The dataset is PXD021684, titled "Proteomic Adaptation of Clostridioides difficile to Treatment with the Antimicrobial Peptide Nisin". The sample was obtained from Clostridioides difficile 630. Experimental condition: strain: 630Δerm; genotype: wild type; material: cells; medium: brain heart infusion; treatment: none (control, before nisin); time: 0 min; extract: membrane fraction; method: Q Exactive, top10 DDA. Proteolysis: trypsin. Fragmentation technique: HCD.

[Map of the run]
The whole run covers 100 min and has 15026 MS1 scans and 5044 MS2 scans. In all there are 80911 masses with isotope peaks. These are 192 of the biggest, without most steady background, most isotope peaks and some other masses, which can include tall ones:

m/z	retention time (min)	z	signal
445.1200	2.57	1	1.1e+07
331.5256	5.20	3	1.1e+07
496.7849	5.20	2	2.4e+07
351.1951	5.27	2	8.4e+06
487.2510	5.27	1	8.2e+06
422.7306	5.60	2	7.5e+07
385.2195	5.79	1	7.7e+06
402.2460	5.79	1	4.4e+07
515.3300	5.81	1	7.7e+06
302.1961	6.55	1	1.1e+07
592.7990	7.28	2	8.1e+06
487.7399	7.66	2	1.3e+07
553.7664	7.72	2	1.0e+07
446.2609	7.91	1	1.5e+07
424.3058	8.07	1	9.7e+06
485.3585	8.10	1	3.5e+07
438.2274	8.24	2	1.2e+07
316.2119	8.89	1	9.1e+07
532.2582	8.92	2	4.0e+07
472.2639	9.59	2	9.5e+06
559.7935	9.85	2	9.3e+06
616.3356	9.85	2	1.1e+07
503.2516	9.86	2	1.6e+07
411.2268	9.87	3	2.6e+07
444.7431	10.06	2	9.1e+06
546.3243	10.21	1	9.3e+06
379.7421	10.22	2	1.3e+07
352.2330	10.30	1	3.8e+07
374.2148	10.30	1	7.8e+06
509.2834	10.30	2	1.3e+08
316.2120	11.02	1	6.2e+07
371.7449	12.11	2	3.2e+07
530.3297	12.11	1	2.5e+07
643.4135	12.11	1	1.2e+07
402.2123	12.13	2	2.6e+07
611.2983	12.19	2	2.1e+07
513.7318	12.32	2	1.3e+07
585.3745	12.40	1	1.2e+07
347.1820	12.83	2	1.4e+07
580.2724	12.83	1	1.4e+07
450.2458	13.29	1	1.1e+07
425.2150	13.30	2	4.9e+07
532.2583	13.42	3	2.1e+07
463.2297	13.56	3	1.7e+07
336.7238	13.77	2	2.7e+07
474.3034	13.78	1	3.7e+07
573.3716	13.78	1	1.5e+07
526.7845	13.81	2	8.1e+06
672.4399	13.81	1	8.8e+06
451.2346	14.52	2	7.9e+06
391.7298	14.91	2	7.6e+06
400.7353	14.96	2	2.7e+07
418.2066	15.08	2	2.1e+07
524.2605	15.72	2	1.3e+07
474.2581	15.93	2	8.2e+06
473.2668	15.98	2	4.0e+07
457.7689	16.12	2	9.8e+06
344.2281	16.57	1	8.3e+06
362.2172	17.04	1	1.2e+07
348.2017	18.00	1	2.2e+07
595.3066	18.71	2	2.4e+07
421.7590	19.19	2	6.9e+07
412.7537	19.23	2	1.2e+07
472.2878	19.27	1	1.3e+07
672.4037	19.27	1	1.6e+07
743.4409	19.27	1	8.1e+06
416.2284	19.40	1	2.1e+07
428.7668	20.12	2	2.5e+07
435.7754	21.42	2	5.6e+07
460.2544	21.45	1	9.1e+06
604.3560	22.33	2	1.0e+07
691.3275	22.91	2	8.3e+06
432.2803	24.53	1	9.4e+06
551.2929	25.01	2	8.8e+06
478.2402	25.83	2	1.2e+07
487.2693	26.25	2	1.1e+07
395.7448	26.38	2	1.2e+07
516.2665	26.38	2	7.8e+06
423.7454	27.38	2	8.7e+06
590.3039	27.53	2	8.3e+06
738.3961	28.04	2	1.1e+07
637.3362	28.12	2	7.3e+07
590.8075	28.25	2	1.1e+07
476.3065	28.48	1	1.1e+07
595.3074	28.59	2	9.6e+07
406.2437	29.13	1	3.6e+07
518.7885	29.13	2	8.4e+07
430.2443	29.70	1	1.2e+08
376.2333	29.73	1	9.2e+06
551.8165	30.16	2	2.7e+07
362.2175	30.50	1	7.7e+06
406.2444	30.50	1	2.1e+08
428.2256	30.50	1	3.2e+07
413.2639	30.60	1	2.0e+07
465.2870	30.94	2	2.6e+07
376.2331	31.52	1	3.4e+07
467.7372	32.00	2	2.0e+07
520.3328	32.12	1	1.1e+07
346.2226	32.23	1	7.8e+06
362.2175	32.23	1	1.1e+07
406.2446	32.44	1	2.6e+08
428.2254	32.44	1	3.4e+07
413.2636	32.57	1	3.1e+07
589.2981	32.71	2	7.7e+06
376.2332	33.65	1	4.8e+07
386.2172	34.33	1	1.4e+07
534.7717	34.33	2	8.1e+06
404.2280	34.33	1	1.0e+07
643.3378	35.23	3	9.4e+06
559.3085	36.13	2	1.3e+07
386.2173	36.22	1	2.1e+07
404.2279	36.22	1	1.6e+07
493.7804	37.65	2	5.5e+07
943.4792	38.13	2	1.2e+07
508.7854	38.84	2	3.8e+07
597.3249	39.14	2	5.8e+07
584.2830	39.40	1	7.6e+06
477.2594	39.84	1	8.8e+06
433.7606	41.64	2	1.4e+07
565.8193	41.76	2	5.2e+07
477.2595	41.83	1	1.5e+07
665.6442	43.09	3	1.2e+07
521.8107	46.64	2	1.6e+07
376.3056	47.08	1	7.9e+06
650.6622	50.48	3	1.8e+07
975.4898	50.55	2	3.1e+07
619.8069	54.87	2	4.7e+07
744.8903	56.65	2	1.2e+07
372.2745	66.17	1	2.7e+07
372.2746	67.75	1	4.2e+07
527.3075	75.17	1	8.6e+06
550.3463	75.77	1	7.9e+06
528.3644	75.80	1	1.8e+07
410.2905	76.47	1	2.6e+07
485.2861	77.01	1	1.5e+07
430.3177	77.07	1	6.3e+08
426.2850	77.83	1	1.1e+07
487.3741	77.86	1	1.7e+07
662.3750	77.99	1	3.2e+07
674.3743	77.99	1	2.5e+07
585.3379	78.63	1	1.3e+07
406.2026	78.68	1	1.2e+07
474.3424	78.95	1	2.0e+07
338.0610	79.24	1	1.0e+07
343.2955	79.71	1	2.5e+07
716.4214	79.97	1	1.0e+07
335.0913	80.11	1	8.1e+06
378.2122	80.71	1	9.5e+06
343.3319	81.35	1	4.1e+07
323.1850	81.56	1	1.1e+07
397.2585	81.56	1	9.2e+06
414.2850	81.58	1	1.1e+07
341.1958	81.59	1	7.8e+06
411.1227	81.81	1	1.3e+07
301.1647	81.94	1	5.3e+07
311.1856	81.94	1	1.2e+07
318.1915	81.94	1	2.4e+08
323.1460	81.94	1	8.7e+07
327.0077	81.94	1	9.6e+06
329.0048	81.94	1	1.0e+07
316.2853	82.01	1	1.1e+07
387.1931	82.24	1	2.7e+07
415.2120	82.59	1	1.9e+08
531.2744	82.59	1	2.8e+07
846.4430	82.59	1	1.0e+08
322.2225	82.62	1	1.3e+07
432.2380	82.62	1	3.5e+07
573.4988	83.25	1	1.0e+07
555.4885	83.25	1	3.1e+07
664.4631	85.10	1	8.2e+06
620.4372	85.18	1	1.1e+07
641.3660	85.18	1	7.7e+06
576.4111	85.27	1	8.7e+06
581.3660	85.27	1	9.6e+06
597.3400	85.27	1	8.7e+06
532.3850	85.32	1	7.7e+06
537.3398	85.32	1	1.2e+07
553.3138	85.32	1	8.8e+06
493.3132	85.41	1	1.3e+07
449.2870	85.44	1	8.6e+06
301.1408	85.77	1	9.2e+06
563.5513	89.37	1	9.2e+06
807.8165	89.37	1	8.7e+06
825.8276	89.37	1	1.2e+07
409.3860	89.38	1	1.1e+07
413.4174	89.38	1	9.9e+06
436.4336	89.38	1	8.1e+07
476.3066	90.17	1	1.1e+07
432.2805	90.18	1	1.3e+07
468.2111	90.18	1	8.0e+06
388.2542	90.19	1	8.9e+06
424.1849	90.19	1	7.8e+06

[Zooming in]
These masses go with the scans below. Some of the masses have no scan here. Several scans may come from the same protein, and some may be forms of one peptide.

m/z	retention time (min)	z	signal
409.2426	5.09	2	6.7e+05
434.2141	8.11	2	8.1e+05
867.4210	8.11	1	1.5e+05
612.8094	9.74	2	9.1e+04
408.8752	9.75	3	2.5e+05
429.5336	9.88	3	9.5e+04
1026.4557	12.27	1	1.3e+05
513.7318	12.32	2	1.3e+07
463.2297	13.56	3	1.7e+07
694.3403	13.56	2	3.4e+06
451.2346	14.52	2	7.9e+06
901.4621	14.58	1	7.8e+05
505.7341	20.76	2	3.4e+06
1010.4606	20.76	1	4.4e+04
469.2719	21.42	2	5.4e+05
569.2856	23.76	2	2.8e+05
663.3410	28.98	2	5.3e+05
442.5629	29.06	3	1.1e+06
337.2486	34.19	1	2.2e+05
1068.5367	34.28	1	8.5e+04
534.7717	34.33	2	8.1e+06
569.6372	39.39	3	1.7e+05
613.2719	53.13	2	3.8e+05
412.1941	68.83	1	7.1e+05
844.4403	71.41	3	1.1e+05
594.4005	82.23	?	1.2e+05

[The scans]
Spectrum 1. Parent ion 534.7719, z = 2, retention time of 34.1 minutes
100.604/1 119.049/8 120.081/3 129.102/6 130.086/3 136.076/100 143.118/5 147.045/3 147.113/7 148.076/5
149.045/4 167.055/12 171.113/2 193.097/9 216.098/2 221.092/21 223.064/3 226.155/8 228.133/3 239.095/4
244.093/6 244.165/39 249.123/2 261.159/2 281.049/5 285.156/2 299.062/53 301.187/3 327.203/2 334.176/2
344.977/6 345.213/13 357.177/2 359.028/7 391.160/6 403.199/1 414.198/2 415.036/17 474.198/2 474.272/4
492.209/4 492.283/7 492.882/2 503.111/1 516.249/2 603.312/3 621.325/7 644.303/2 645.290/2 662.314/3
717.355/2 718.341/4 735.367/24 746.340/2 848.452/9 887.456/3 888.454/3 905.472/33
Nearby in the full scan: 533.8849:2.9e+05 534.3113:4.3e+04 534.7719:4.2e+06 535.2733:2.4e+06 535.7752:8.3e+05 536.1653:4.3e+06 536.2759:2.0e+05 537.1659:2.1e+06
Sequences that fit:
  YGLNEFTPK, probability 0.99
What each peak is:
* 120.081 = imm F
* 129.102 = y1-H2O
* 130.086 = y1-NH3
* 136.076 = imm Y
* 143.118 = int(GL-CO)
* 147.113 = y1
* 171.113 = int(GL)
* 193.097 = a2
* 216.098 = int(NE-CO)
* 221.092 = b2
* 226.155 = y2-H2O
* 228.133 = int(LN)
* 244.093 = int(NE)
* 244.165 = y2
* 249.123 = int(FT)
* 285.156 = int(GLN)
* 327.203 = y3-H2O
* 334.176 = b3
* 345.213 = y3
* 357.177 = int(LNE)
* 391.160 = int(NEF)
* 414.198 = int(GLNE)
* 474.272 = y4-H2O
* 492.209 = int(NEFT)
* 492.283 = y4
* 603.312 = y5-H2O
* 621.325 = y5
* 717.355 = y6-H2O
* 718.341 = y6-NH3
* 735.367 = y6
* 848.452 = y7
* 887.456 = y8-H2O
* 888.454 = y8-NH3
* 905.472 = y8

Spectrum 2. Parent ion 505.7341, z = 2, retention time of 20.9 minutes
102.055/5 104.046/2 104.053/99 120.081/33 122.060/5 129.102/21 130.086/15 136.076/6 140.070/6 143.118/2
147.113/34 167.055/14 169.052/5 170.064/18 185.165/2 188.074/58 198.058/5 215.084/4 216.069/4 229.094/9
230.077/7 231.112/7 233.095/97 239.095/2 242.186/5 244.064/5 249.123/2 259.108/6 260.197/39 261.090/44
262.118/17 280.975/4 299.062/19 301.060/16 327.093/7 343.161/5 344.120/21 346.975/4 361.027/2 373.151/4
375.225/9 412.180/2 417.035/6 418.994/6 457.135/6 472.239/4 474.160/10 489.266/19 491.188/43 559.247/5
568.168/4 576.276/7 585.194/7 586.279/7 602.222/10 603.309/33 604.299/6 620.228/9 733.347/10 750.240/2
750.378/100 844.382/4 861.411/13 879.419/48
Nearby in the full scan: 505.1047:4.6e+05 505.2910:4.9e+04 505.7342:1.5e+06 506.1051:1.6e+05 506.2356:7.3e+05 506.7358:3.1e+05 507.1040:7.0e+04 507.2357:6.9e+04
Sequences that fit:
  MEFNNDIK, probability 0.99
What each peak is:
* 102.055 = imm E
* 104.053 = imm M
* 120.081 = imm F
* 129.102 = y1-H2O
* 130.086 = y1-NH3
* 147.113 = y1
* 229.094 = int(NN)
* 230.077 = int(ND)
* 233.095 = a2
* 242.186 = y2-H2O
* 260.197 = y2
* 261.090 = b2
* 262.118 = int(FN)
* 343.161 = int(NDI)
* 344.120 = int(NND)
* 375.225 = y3
* 472.239 = y4-NH3
* 489.266 = y4
* 491.188 = int(FNND)
* 586.279 = y5-NH3
* 603.309 = y5
* 733.347 = y6-NH3
* 750.378 = y6
* 861.411 = y7-H2O
* 879.419 = y7

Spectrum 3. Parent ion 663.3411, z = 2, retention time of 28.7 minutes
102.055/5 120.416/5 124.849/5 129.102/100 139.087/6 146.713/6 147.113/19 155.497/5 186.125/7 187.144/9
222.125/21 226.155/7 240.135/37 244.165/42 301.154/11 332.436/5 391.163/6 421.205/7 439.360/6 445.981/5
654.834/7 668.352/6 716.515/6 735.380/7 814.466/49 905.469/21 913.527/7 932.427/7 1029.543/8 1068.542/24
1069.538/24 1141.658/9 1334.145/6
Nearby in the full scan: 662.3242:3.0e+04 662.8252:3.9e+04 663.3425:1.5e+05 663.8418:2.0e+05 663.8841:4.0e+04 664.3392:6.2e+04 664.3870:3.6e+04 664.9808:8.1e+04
Relative to scan 1, this peptide measures about 257.14 Da heavier. Recurring here: scan 1's y1, y2, y6 and y8.
Sequences that fit:
  EKYGLNEFTPK, probability 0.99
What each peak is:
* 102.055 = a1
* 129.102 = y1-H2O
* 147.113 = y1
* 226.155 = y2-H2O
* 240.135 = b2-H2O
* 244.165 = y2
* 391.163 = int(NEF)
* 421.205 = b3
* 654.834 = prec-NH3^2
* 735.380 = y6
* 905.469 = y8
* 1068.542 = y9
* 1069.538 = y9 iso1

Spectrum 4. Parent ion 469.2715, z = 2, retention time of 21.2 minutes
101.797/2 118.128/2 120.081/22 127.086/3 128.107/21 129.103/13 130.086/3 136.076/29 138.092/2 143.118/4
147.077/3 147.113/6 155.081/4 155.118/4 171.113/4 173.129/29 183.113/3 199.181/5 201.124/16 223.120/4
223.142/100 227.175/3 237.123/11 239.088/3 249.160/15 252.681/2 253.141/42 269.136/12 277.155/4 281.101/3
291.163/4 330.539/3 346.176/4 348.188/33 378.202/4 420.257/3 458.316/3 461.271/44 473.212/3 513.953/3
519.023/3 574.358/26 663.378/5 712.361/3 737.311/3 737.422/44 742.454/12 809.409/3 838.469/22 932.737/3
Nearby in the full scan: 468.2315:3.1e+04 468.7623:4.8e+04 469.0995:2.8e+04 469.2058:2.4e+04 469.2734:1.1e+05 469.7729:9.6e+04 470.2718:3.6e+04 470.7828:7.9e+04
Sequences that fit:
  VTYIIGGSK, probability 0.99
What each peak is:
* 129.103 = y1-H2O
* 130.086 = y1-NH3
* 136.076 = imm Y
* 143.118 = int(IG-CO)
* 147.113 = y1
* 171.113 = int(IG)
* 173.129 = a2
* 183.113 = b2-H2O
* 199.181 = int(II-CO)
* 201.124 = b2
* 227.175 = int(II)
* 249.160 = int(YI-CO)
* 277.155 = int(YI)
* 291.163 = y3
* 346.176 = b3-H2O
* 348.188 = y4
* 378.202 = int(TYI)
* 461.271 = y5
* 574.358 = y6
* 737.422 = y7
* 838.469 = y8

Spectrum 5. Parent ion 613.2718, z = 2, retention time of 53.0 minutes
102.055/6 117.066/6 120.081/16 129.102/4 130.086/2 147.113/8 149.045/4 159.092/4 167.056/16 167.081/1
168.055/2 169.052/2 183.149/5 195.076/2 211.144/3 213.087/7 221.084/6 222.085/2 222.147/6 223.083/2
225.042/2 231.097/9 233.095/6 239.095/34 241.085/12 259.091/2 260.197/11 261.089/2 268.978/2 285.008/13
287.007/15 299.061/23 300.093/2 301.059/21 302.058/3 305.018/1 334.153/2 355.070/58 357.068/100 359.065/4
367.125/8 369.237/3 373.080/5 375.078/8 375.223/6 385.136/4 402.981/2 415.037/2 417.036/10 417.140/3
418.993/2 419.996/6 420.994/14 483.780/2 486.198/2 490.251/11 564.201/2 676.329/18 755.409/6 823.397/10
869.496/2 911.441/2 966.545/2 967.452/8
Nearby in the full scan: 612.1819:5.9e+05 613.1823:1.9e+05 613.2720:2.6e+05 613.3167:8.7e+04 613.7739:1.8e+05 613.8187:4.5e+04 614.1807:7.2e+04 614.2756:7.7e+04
Sequences that fit:
  EEGSFWDDLK, probability 0.99
What each peak is:
* 102.055 = a1
* 120.081 = imm F
* 129.102 = y1-H2O
* 130.086 = y1-NH3
* 147.113 = y1
* 159.092 = imm W
* 231.097 = a2
* 241.085 = b2-H2O
* 259.091 = b2
* 260.197 = y2
* 375.223 = y3
* 385.136 = b4-H2O
* 417.140 = int(WDD)
* 490.251 = y4
* 676.329 = y5
* 823.397 = y6
* 967.452 = y8

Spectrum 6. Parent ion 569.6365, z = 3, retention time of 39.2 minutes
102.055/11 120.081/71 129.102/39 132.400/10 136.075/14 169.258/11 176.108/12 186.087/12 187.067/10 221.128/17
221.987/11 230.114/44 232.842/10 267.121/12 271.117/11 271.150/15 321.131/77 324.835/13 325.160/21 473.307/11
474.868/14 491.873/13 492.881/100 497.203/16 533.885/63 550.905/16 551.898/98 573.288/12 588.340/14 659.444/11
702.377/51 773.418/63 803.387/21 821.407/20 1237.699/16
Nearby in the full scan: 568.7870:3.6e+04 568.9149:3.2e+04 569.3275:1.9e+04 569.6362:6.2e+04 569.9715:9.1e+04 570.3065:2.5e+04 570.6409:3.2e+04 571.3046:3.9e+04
Sequences that fit:
  FTLKDESIANDNVLK, probability 0.90
What each peak is:
* 102.055 = imm E
* 120.081 = imm F
* 129.102 = y1-H2O
* 221.128 = a2
* 473.307 = y4
* 588.340 = y5
* 702.377 = y6
* 773.418 = y7
* 803.387 = b7-H2O
* 821.407 = b7

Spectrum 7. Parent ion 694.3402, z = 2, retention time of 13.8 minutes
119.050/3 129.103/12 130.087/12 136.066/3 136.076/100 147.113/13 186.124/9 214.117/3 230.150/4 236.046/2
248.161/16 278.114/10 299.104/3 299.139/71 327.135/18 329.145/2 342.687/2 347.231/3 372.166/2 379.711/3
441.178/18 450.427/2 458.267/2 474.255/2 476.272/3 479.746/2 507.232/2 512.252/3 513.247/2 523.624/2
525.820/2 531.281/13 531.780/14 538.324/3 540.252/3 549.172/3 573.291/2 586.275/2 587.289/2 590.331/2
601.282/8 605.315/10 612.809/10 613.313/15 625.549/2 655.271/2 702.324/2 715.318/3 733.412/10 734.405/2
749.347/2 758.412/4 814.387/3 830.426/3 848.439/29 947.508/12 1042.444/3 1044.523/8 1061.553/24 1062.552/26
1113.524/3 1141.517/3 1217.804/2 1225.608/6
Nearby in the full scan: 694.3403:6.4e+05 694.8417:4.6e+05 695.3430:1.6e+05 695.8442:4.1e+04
Sequences that fit:
  YYNVDKEEVTK, probability 0.99
What each peak is:
* 129.103 = y1-H2O
* 130.087 = y1-NH3
* 136.076 = imm Y
* 147.113 = y1
* 186.124 = int(NV-CO)
* 214.117 = int(NV)
* 230.150 = y2-H2O
* 248.161 = y2
* 278.114 = int(YN)
* 299.139 = a2
* 327.135 = b2
* 329.145 = int(NVD)
* 347.231 = y3
* 441.178 = b3
* 458.267 = y4-H2O
* 474.255 = y8^2
* 476.272 = y4
* 512.252 = a4
* 531.281 = y9^2
* 531.780 = y9^2 iso1
* 540.252 = b4
* 605.315 = y5
* 612.809 = y10^2
* 613.313 = y10^2 iso1
* 655.271 = b5
* 733.412 = y6
* 830.426 = y7-H2O
* 848.439 = y7
* 947.508 = y8
* 1044.523 = y9-NH3
* 1061.553 = y9
* 1062.552 = y9 iso1

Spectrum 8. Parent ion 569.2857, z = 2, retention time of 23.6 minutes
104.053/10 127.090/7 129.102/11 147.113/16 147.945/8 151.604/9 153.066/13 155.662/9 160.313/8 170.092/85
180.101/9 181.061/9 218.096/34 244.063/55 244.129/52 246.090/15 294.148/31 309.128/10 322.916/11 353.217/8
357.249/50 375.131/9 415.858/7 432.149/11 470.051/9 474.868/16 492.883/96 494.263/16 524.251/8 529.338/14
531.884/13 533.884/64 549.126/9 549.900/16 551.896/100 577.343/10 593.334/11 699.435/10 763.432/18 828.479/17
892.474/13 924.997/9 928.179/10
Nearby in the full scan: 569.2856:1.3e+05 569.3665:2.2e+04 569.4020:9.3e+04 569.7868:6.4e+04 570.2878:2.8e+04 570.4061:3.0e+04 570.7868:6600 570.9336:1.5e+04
Sequences that fit:
  NMEGIVTVM(+15.99)K, probability 0.99
What each peak is:
* 104.053 = imm M
* 129.102 = y1-H2O
* 147.113 = y1
* 218.096 = a2
* 246.090 = b2
* 294.148 = y2
* 375.131 = b3
* 432.149 = b4
* 494.263 = y4
* 593.334 = y5
* 699.435 = y7-CH4SO
* 763.432 = y7
* 828.479 = y8-CH4SO
* 892.474 = y8

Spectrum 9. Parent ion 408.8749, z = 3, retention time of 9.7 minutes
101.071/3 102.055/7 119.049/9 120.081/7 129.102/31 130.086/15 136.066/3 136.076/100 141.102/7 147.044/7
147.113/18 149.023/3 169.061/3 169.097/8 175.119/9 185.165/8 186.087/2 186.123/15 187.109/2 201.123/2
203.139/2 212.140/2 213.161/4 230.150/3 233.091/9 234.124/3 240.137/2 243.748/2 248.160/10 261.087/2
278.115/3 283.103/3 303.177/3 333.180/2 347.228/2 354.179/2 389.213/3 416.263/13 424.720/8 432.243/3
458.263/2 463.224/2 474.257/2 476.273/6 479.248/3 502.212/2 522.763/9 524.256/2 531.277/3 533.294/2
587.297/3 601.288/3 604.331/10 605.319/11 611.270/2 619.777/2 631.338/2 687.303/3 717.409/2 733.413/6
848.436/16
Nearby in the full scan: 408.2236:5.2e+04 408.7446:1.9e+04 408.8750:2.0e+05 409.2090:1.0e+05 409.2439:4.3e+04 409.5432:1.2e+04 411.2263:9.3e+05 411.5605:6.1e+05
Relative to scan 7, this peptide measures about 163.06 Da lighter. The peaks in common include scan 7's y2, y3, y4, y5, y6, y7, y8^2 and y9^2. Moved by the same mass: that scan's b3 to 278.115 (b2 here).
Sequences that fit:
  YNVDKEEVTK, probability 0.99
What each peak is:
* 102.055 = imm E
* 129.102 = y1-H2O
* 130.086 = y1-NH3
* 136.076 = imm Y
* 147.113 = y1
* 201.123 = int(VT)
* 230.150 = y2-H2O
* 248.160 = y2
* 261.087 = b2-NH3
* 278.115 = b2
* 347.228 = y3
* 424.720 = y7^2
* 458.263 = y4-H2O
* 474.257 = y8^2
* 476.273 = y4
* 502.212 = int(DKEE)
* 522.763 = y9-NH3^2
* 531.277 = y9^2
* 587.297 = y5-H2O
* 605.319 = y5
* 733.413 = y6
* 848.436 = y7

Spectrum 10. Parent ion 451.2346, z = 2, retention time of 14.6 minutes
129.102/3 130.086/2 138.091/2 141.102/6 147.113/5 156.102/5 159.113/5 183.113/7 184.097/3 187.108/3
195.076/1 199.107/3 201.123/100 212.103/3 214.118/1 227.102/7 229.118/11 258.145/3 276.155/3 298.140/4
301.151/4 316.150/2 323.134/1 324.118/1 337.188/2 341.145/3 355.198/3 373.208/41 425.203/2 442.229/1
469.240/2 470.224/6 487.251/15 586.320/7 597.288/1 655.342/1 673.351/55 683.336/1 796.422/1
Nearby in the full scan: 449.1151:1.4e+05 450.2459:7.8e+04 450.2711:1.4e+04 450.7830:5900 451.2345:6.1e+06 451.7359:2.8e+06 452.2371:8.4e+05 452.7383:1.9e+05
Sequences that fit:
  DLSVNPEK, probability 0.99
What each peak is:
* 129.102 = y1-H2O
* 130.086 = y1-NH3
* 147.113 = y1
* 159.113 = int(SV-CO)
* 187.108 = int(SV)
* 199.107 = int(PE-CO)
* 201.123 = a2
* 212.103 = int(NP)
* 214.118 = int(VN)
* 227.102 = int(PE)
* 229.118 = b2
* 258.145 = y2-H2O
* 276.155 = y2
* 298.140 = b3-H2O
* 301.151 = int(SVN)
* 316.150 = b3
* 323.134 = int(NPE-H2O)
* 341.145 = int(NPE)
* 355.198 = y3-H2O
* 373.208 = y3
* 442.229 = prec-H2O^2
* 469.240 = y4-H2O
* 470.224 = y4-NH3
* 487.251 = y4
* 586.320 = y5
* 655.342 = y6-H2O
* 673.351 = y6

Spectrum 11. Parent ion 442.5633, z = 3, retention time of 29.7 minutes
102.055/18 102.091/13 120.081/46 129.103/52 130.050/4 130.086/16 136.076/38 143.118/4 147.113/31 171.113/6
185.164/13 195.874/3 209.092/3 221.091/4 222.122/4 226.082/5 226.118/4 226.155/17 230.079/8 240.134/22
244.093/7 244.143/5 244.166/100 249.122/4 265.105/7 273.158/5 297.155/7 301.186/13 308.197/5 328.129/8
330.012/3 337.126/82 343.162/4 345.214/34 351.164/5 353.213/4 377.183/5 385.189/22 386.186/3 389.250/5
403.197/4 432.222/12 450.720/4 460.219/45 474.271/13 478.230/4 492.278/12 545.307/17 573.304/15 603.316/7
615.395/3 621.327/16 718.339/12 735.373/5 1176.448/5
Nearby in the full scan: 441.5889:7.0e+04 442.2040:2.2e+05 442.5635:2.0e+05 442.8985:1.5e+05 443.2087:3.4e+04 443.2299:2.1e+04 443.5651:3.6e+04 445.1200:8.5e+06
The same neutral mass as scan 3, in a different charge state. Shared peaks include scan 3's y1, y2 and y6.
Sequences that fit:
  EKYGLNEFTPK, probability 0.99
What each peak is:
* 102.055 = a1
* 120.081 = imm F
* 129.103 = y1-H2O
* 130.086 = y1-NH3
* 136.076 = imm Y
* 143.118 = int(GL-CO)
* 147.113 = y1
* 171.113 = int(GL)
* 221.091 = int(YG)
* 226.082 = int(NE-H2O)
* 226.155 = y2-H2O
* 240.134 = b2-H2O
* 244.093 = int(NE)
* 244.166 = y2
* 249.122 = int(FT)
* 345.214 = y3
* 403.197 = b3-H2O
* 460.219 = b4-H2O
* 474.271 = y4-H2O
* 478.230 = b4
* 573.304 = b5-H2O
* 603.316 = y5-H2O
* 621.327 = y5
* 718.339 = y6-NH3
* 735.373 = y6

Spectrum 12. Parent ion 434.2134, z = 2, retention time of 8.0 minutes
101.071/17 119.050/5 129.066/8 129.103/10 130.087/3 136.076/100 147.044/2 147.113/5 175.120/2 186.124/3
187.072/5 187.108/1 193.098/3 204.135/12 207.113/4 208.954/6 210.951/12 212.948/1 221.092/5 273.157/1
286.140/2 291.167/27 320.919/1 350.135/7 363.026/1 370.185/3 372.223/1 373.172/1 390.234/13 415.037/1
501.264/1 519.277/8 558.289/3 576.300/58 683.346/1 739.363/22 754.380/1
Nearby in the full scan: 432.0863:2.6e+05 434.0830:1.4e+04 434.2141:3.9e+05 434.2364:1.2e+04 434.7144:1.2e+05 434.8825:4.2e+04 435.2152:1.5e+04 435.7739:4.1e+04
Sequences that fit:
  GAYGEVSGK, probability 0.99
What each peak is:
* 101.071 = a2
* 129.066 = b2
* 129.103 = y1-H2O
* 130.087 = y1-NH3
* 136.076 = imm Y
* 147.113 = y1
* 186.124 = y2-H2O
* 187.072 = int(GE)
* 187.108 = y2-NH3
* 193.098 = int(YG-CO)
* 204.135 = y2
* 221.092 = int(YG)
* 273.157 = y3-H2O
* 286.140 = int(GEV)
* 291.167 = y3
* 350.135 = int(YGE)
* 370.185 = y7^2
* 372.223 = y4-H2O
* 373.172 = int(GEVS)
* 390.234 = y4
* 501.264 = y5-H2O
* 519.277 = y5
* 558.289 = y6-H2O
* 576.300 = y6
* 739.363 = y7

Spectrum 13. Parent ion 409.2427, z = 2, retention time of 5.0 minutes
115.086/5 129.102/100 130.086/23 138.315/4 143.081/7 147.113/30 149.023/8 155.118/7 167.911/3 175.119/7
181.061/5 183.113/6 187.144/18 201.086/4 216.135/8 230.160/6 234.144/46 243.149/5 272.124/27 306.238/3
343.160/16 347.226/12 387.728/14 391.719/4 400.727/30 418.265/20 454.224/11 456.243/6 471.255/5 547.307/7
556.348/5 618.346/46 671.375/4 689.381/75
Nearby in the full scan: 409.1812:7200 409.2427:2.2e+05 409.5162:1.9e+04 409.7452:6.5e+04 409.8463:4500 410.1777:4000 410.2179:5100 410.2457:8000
Sequences that fit:
  KAAEALSK, probability 0.99
What each peak is:
* 115.086 = int(AA-CO)
* 129.102 = y1-H2O
* 130.086 = y1-NH3
* 143.081 = int(AA)
* 147.113 = y1
* 183.113 = b2-NH3
* 201.086 = int(AE)
* 216.135 = y2-H2O
* 234.144 = y2
* 272.124 = int(AAE)
* 343.160 = int(AAEA)
* 347.226 = y3
* 400.727 = prec-NH3^2
* 418.265 = y4
* 454.224 = b5-NH3
* 471.255 = b5
* 547.307 = y5
* 618.346 = y6
* 671.375 = b7
* 689.381 = y7

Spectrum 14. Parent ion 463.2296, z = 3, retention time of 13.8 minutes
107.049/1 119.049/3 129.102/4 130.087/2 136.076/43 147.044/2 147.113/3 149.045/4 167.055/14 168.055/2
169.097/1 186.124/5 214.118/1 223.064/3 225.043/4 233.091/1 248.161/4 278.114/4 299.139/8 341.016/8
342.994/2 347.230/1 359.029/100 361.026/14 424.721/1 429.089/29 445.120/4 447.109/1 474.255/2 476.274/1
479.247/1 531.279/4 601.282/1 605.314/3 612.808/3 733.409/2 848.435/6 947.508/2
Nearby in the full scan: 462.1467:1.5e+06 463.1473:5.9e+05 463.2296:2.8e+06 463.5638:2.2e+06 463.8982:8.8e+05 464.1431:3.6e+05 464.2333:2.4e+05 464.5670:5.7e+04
The same neutral mass as scan 7, in a different charge state and at about the same time. Shared peaks include that scan's y4, y5, y6, y7, y8, y8^2, y9^2 and y10^2.
Sequences that fit:
  YYNVDKEEVTK, probability 0.99
What each peak is:
* 129.102 = y1-H2O
* 130.087 = y1-NH3
* 136.076 = imm Y
* 147.113 = y1
* 248.161 = y2
* 299.139 = a2
* 347.230 = y3
* 424.721 = y7^2
* 474.255 = y8^2
* 476.274 = y4
* 531.279 = y9^2
* 605.314 = y5
* 612.808 = y10^2
* 733.409 = y6
* 848.435 = y7
* 947.508 = y8

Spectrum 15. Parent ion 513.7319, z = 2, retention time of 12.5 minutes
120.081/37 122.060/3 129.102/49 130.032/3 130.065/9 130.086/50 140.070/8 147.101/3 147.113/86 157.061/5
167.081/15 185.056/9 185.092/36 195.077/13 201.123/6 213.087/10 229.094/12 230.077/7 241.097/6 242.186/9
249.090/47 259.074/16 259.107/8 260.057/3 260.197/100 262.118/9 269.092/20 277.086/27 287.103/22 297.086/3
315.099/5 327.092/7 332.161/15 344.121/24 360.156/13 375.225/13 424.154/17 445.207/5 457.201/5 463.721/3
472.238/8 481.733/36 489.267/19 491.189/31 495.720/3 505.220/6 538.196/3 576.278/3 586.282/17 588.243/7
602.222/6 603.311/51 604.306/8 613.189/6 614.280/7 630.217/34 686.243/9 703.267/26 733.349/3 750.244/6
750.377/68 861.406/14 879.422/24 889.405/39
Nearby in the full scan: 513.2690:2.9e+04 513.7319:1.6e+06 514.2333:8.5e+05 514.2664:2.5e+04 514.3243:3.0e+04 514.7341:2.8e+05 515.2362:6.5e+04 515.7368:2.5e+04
Compared with scan 2, the neutral mass is about 16.00 Da heavier. The peaks in common include that scan's y1, y2, y3, y4, y5, y6 and y7. Shifted by that mass: that scan's b2 to 277.086.
Sequences that fit:
  M(+15.99)EFNNDIK, probability 0.99
What each peak is:
* 120.081 = imm F
* 129.102 = y1-H2O
* 130.086 = y1-NH3
* 147.113 = y1
* 213.087 = b2-CH4SO
* 229.094 = int(NN)
* 230.077 = int(ND)
* 242.186 = y2-H2O
* 249.090 = a2
* 259.074 = b2-H2O
* 260.197 = y2
* 262.118 = int(FN)
* 277.086 = b2
* 344.121 = int(NND)
* 360.156 = b3-CH4SO
* 375.225 = y3
* 424.154 = b3
* 457.201 = int(NNDI)
* 472.238 = y4-NH3
* 481.733 = prec-CH4SO^2
* 489.267 = y4
* 491.189 = int(FNND)
* 505.220 = prec-NH3^2
* 538.196 = b4
* 586.282 = y5-NH3
* 588.243 = b5-CH4SO
* 603.311 = y5
* 703.267 = b6-CH4SO
* 733.349 = y6-NH3
* 750.244 = b6-NH3
* 750.377 = y6
* 861.406 = y7-H2O
* 879.422 = y7

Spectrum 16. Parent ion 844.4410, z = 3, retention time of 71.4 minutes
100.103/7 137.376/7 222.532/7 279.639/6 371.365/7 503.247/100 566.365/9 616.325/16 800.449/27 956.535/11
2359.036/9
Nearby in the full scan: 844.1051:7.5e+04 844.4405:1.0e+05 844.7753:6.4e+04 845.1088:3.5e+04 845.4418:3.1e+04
Sequences that fit:
  LSDIEDAAFASGVLGQGVAIIPSDGK isolated at M+1, probability 0.60
What each peak is:
* 503.247 = y5
* 616.325 = y6
* 800.449 = y8
* 956.535 = y10

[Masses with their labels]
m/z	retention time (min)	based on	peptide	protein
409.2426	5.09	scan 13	KAAEALSK	P-type Ca(2+) transporter (Q186J2)
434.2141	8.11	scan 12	GAYGEVSGK	Oligopeptide transporter (Q18BS3)
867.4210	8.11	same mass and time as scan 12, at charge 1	GAYGEVSGK	Oligopeptide transporter (Q18BS3)
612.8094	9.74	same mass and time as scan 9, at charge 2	YNVDKEEVTK	P-type Ca(2+) transporter (Q186J2)
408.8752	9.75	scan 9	YNVDKEEVTK	P-type Ca(2+) transporter (Q186J2)
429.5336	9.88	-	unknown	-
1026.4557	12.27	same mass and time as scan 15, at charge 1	M(+15.99)EFNNDIK	P-type Ca(2+) transporter (Q186J2)
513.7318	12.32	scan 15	M(+15.99)EFNNDIK	P-type Ca(2+) transporter (Q186J2)
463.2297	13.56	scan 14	YYNVDKEEVTK	P-type Ca(2+) transporter (Q186J2)
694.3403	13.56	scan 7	YYNVDKEEVTK	P-type Ca(2+) transporter (Q186J2)
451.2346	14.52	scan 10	DLSVNPEK	P-type Ca(2+) transporter (Q186J2)
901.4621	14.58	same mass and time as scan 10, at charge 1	DLSVNPEK	P-type Ca(2+) transporter (Q186J2)
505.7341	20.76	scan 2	MEFNNDIK	P-type Ca(2+) transporter (Q186J2)
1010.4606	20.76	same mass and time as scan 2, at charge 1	MEFNNDIK	P-type Ca(2+) transporter (Q186J2)
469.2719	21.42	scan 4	VTYIIGGSK	Oligopeptide transporter (Q18BS3)
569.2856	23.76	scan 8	NMEGIVTVM(+15.99)K	bglF4
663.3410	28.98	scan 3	EKYGLNEFTPK	P-type Ca(2+) transporter (Q186J2)
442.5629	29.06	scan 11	EKYGLNEFTPK	P-type Ca(2+) transporter (Q186J2)
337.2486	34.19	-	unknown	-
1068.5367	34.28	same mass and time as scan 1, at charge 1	YGLNEFTPK	P-type Ca(2+) transporter (Q186J2)
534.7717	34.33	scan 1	YGLNEFTPK	P-type Ca(2+) transporter (Q186J2)
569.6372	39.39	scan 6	FTLKDESIANDNVLK	bglF4
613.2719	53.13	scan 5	EEGSFWDDLK	P-type Ca(2+) transporter (Q186J2)
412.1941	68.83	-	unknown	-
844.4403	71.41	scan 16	LSDIEDAAFASGVLGQGVAIIPSDGK isolated at M+1 (uncertain)	bglF4, if the peptide is right
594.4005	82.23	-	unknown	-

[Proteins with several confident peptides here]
- Scans 1, 2, 3, 5, 7, 9, 10, 11, 13, 14 and 15: 8 peptides of P-type Ca(2+) transporter (CD630_16370, Q186J2). These scans cover residues 1-27, 39-59 and 109-116 of its 919 residues.
- Scans 4 and 12: 2 peptides of Oligopeptide transporter (CD630_14040, Q18BS3). These scans cover residues 8-16 and 442-450 of its 642 residues.
- Scans 6 and 8: 2 peptides of PTS system, beta-glucoside-specific IIABC component, bglF4 (bglF4, Q184W3). These scans cover residues 33-57 of its 642 residues. Scan 16 may belong here too.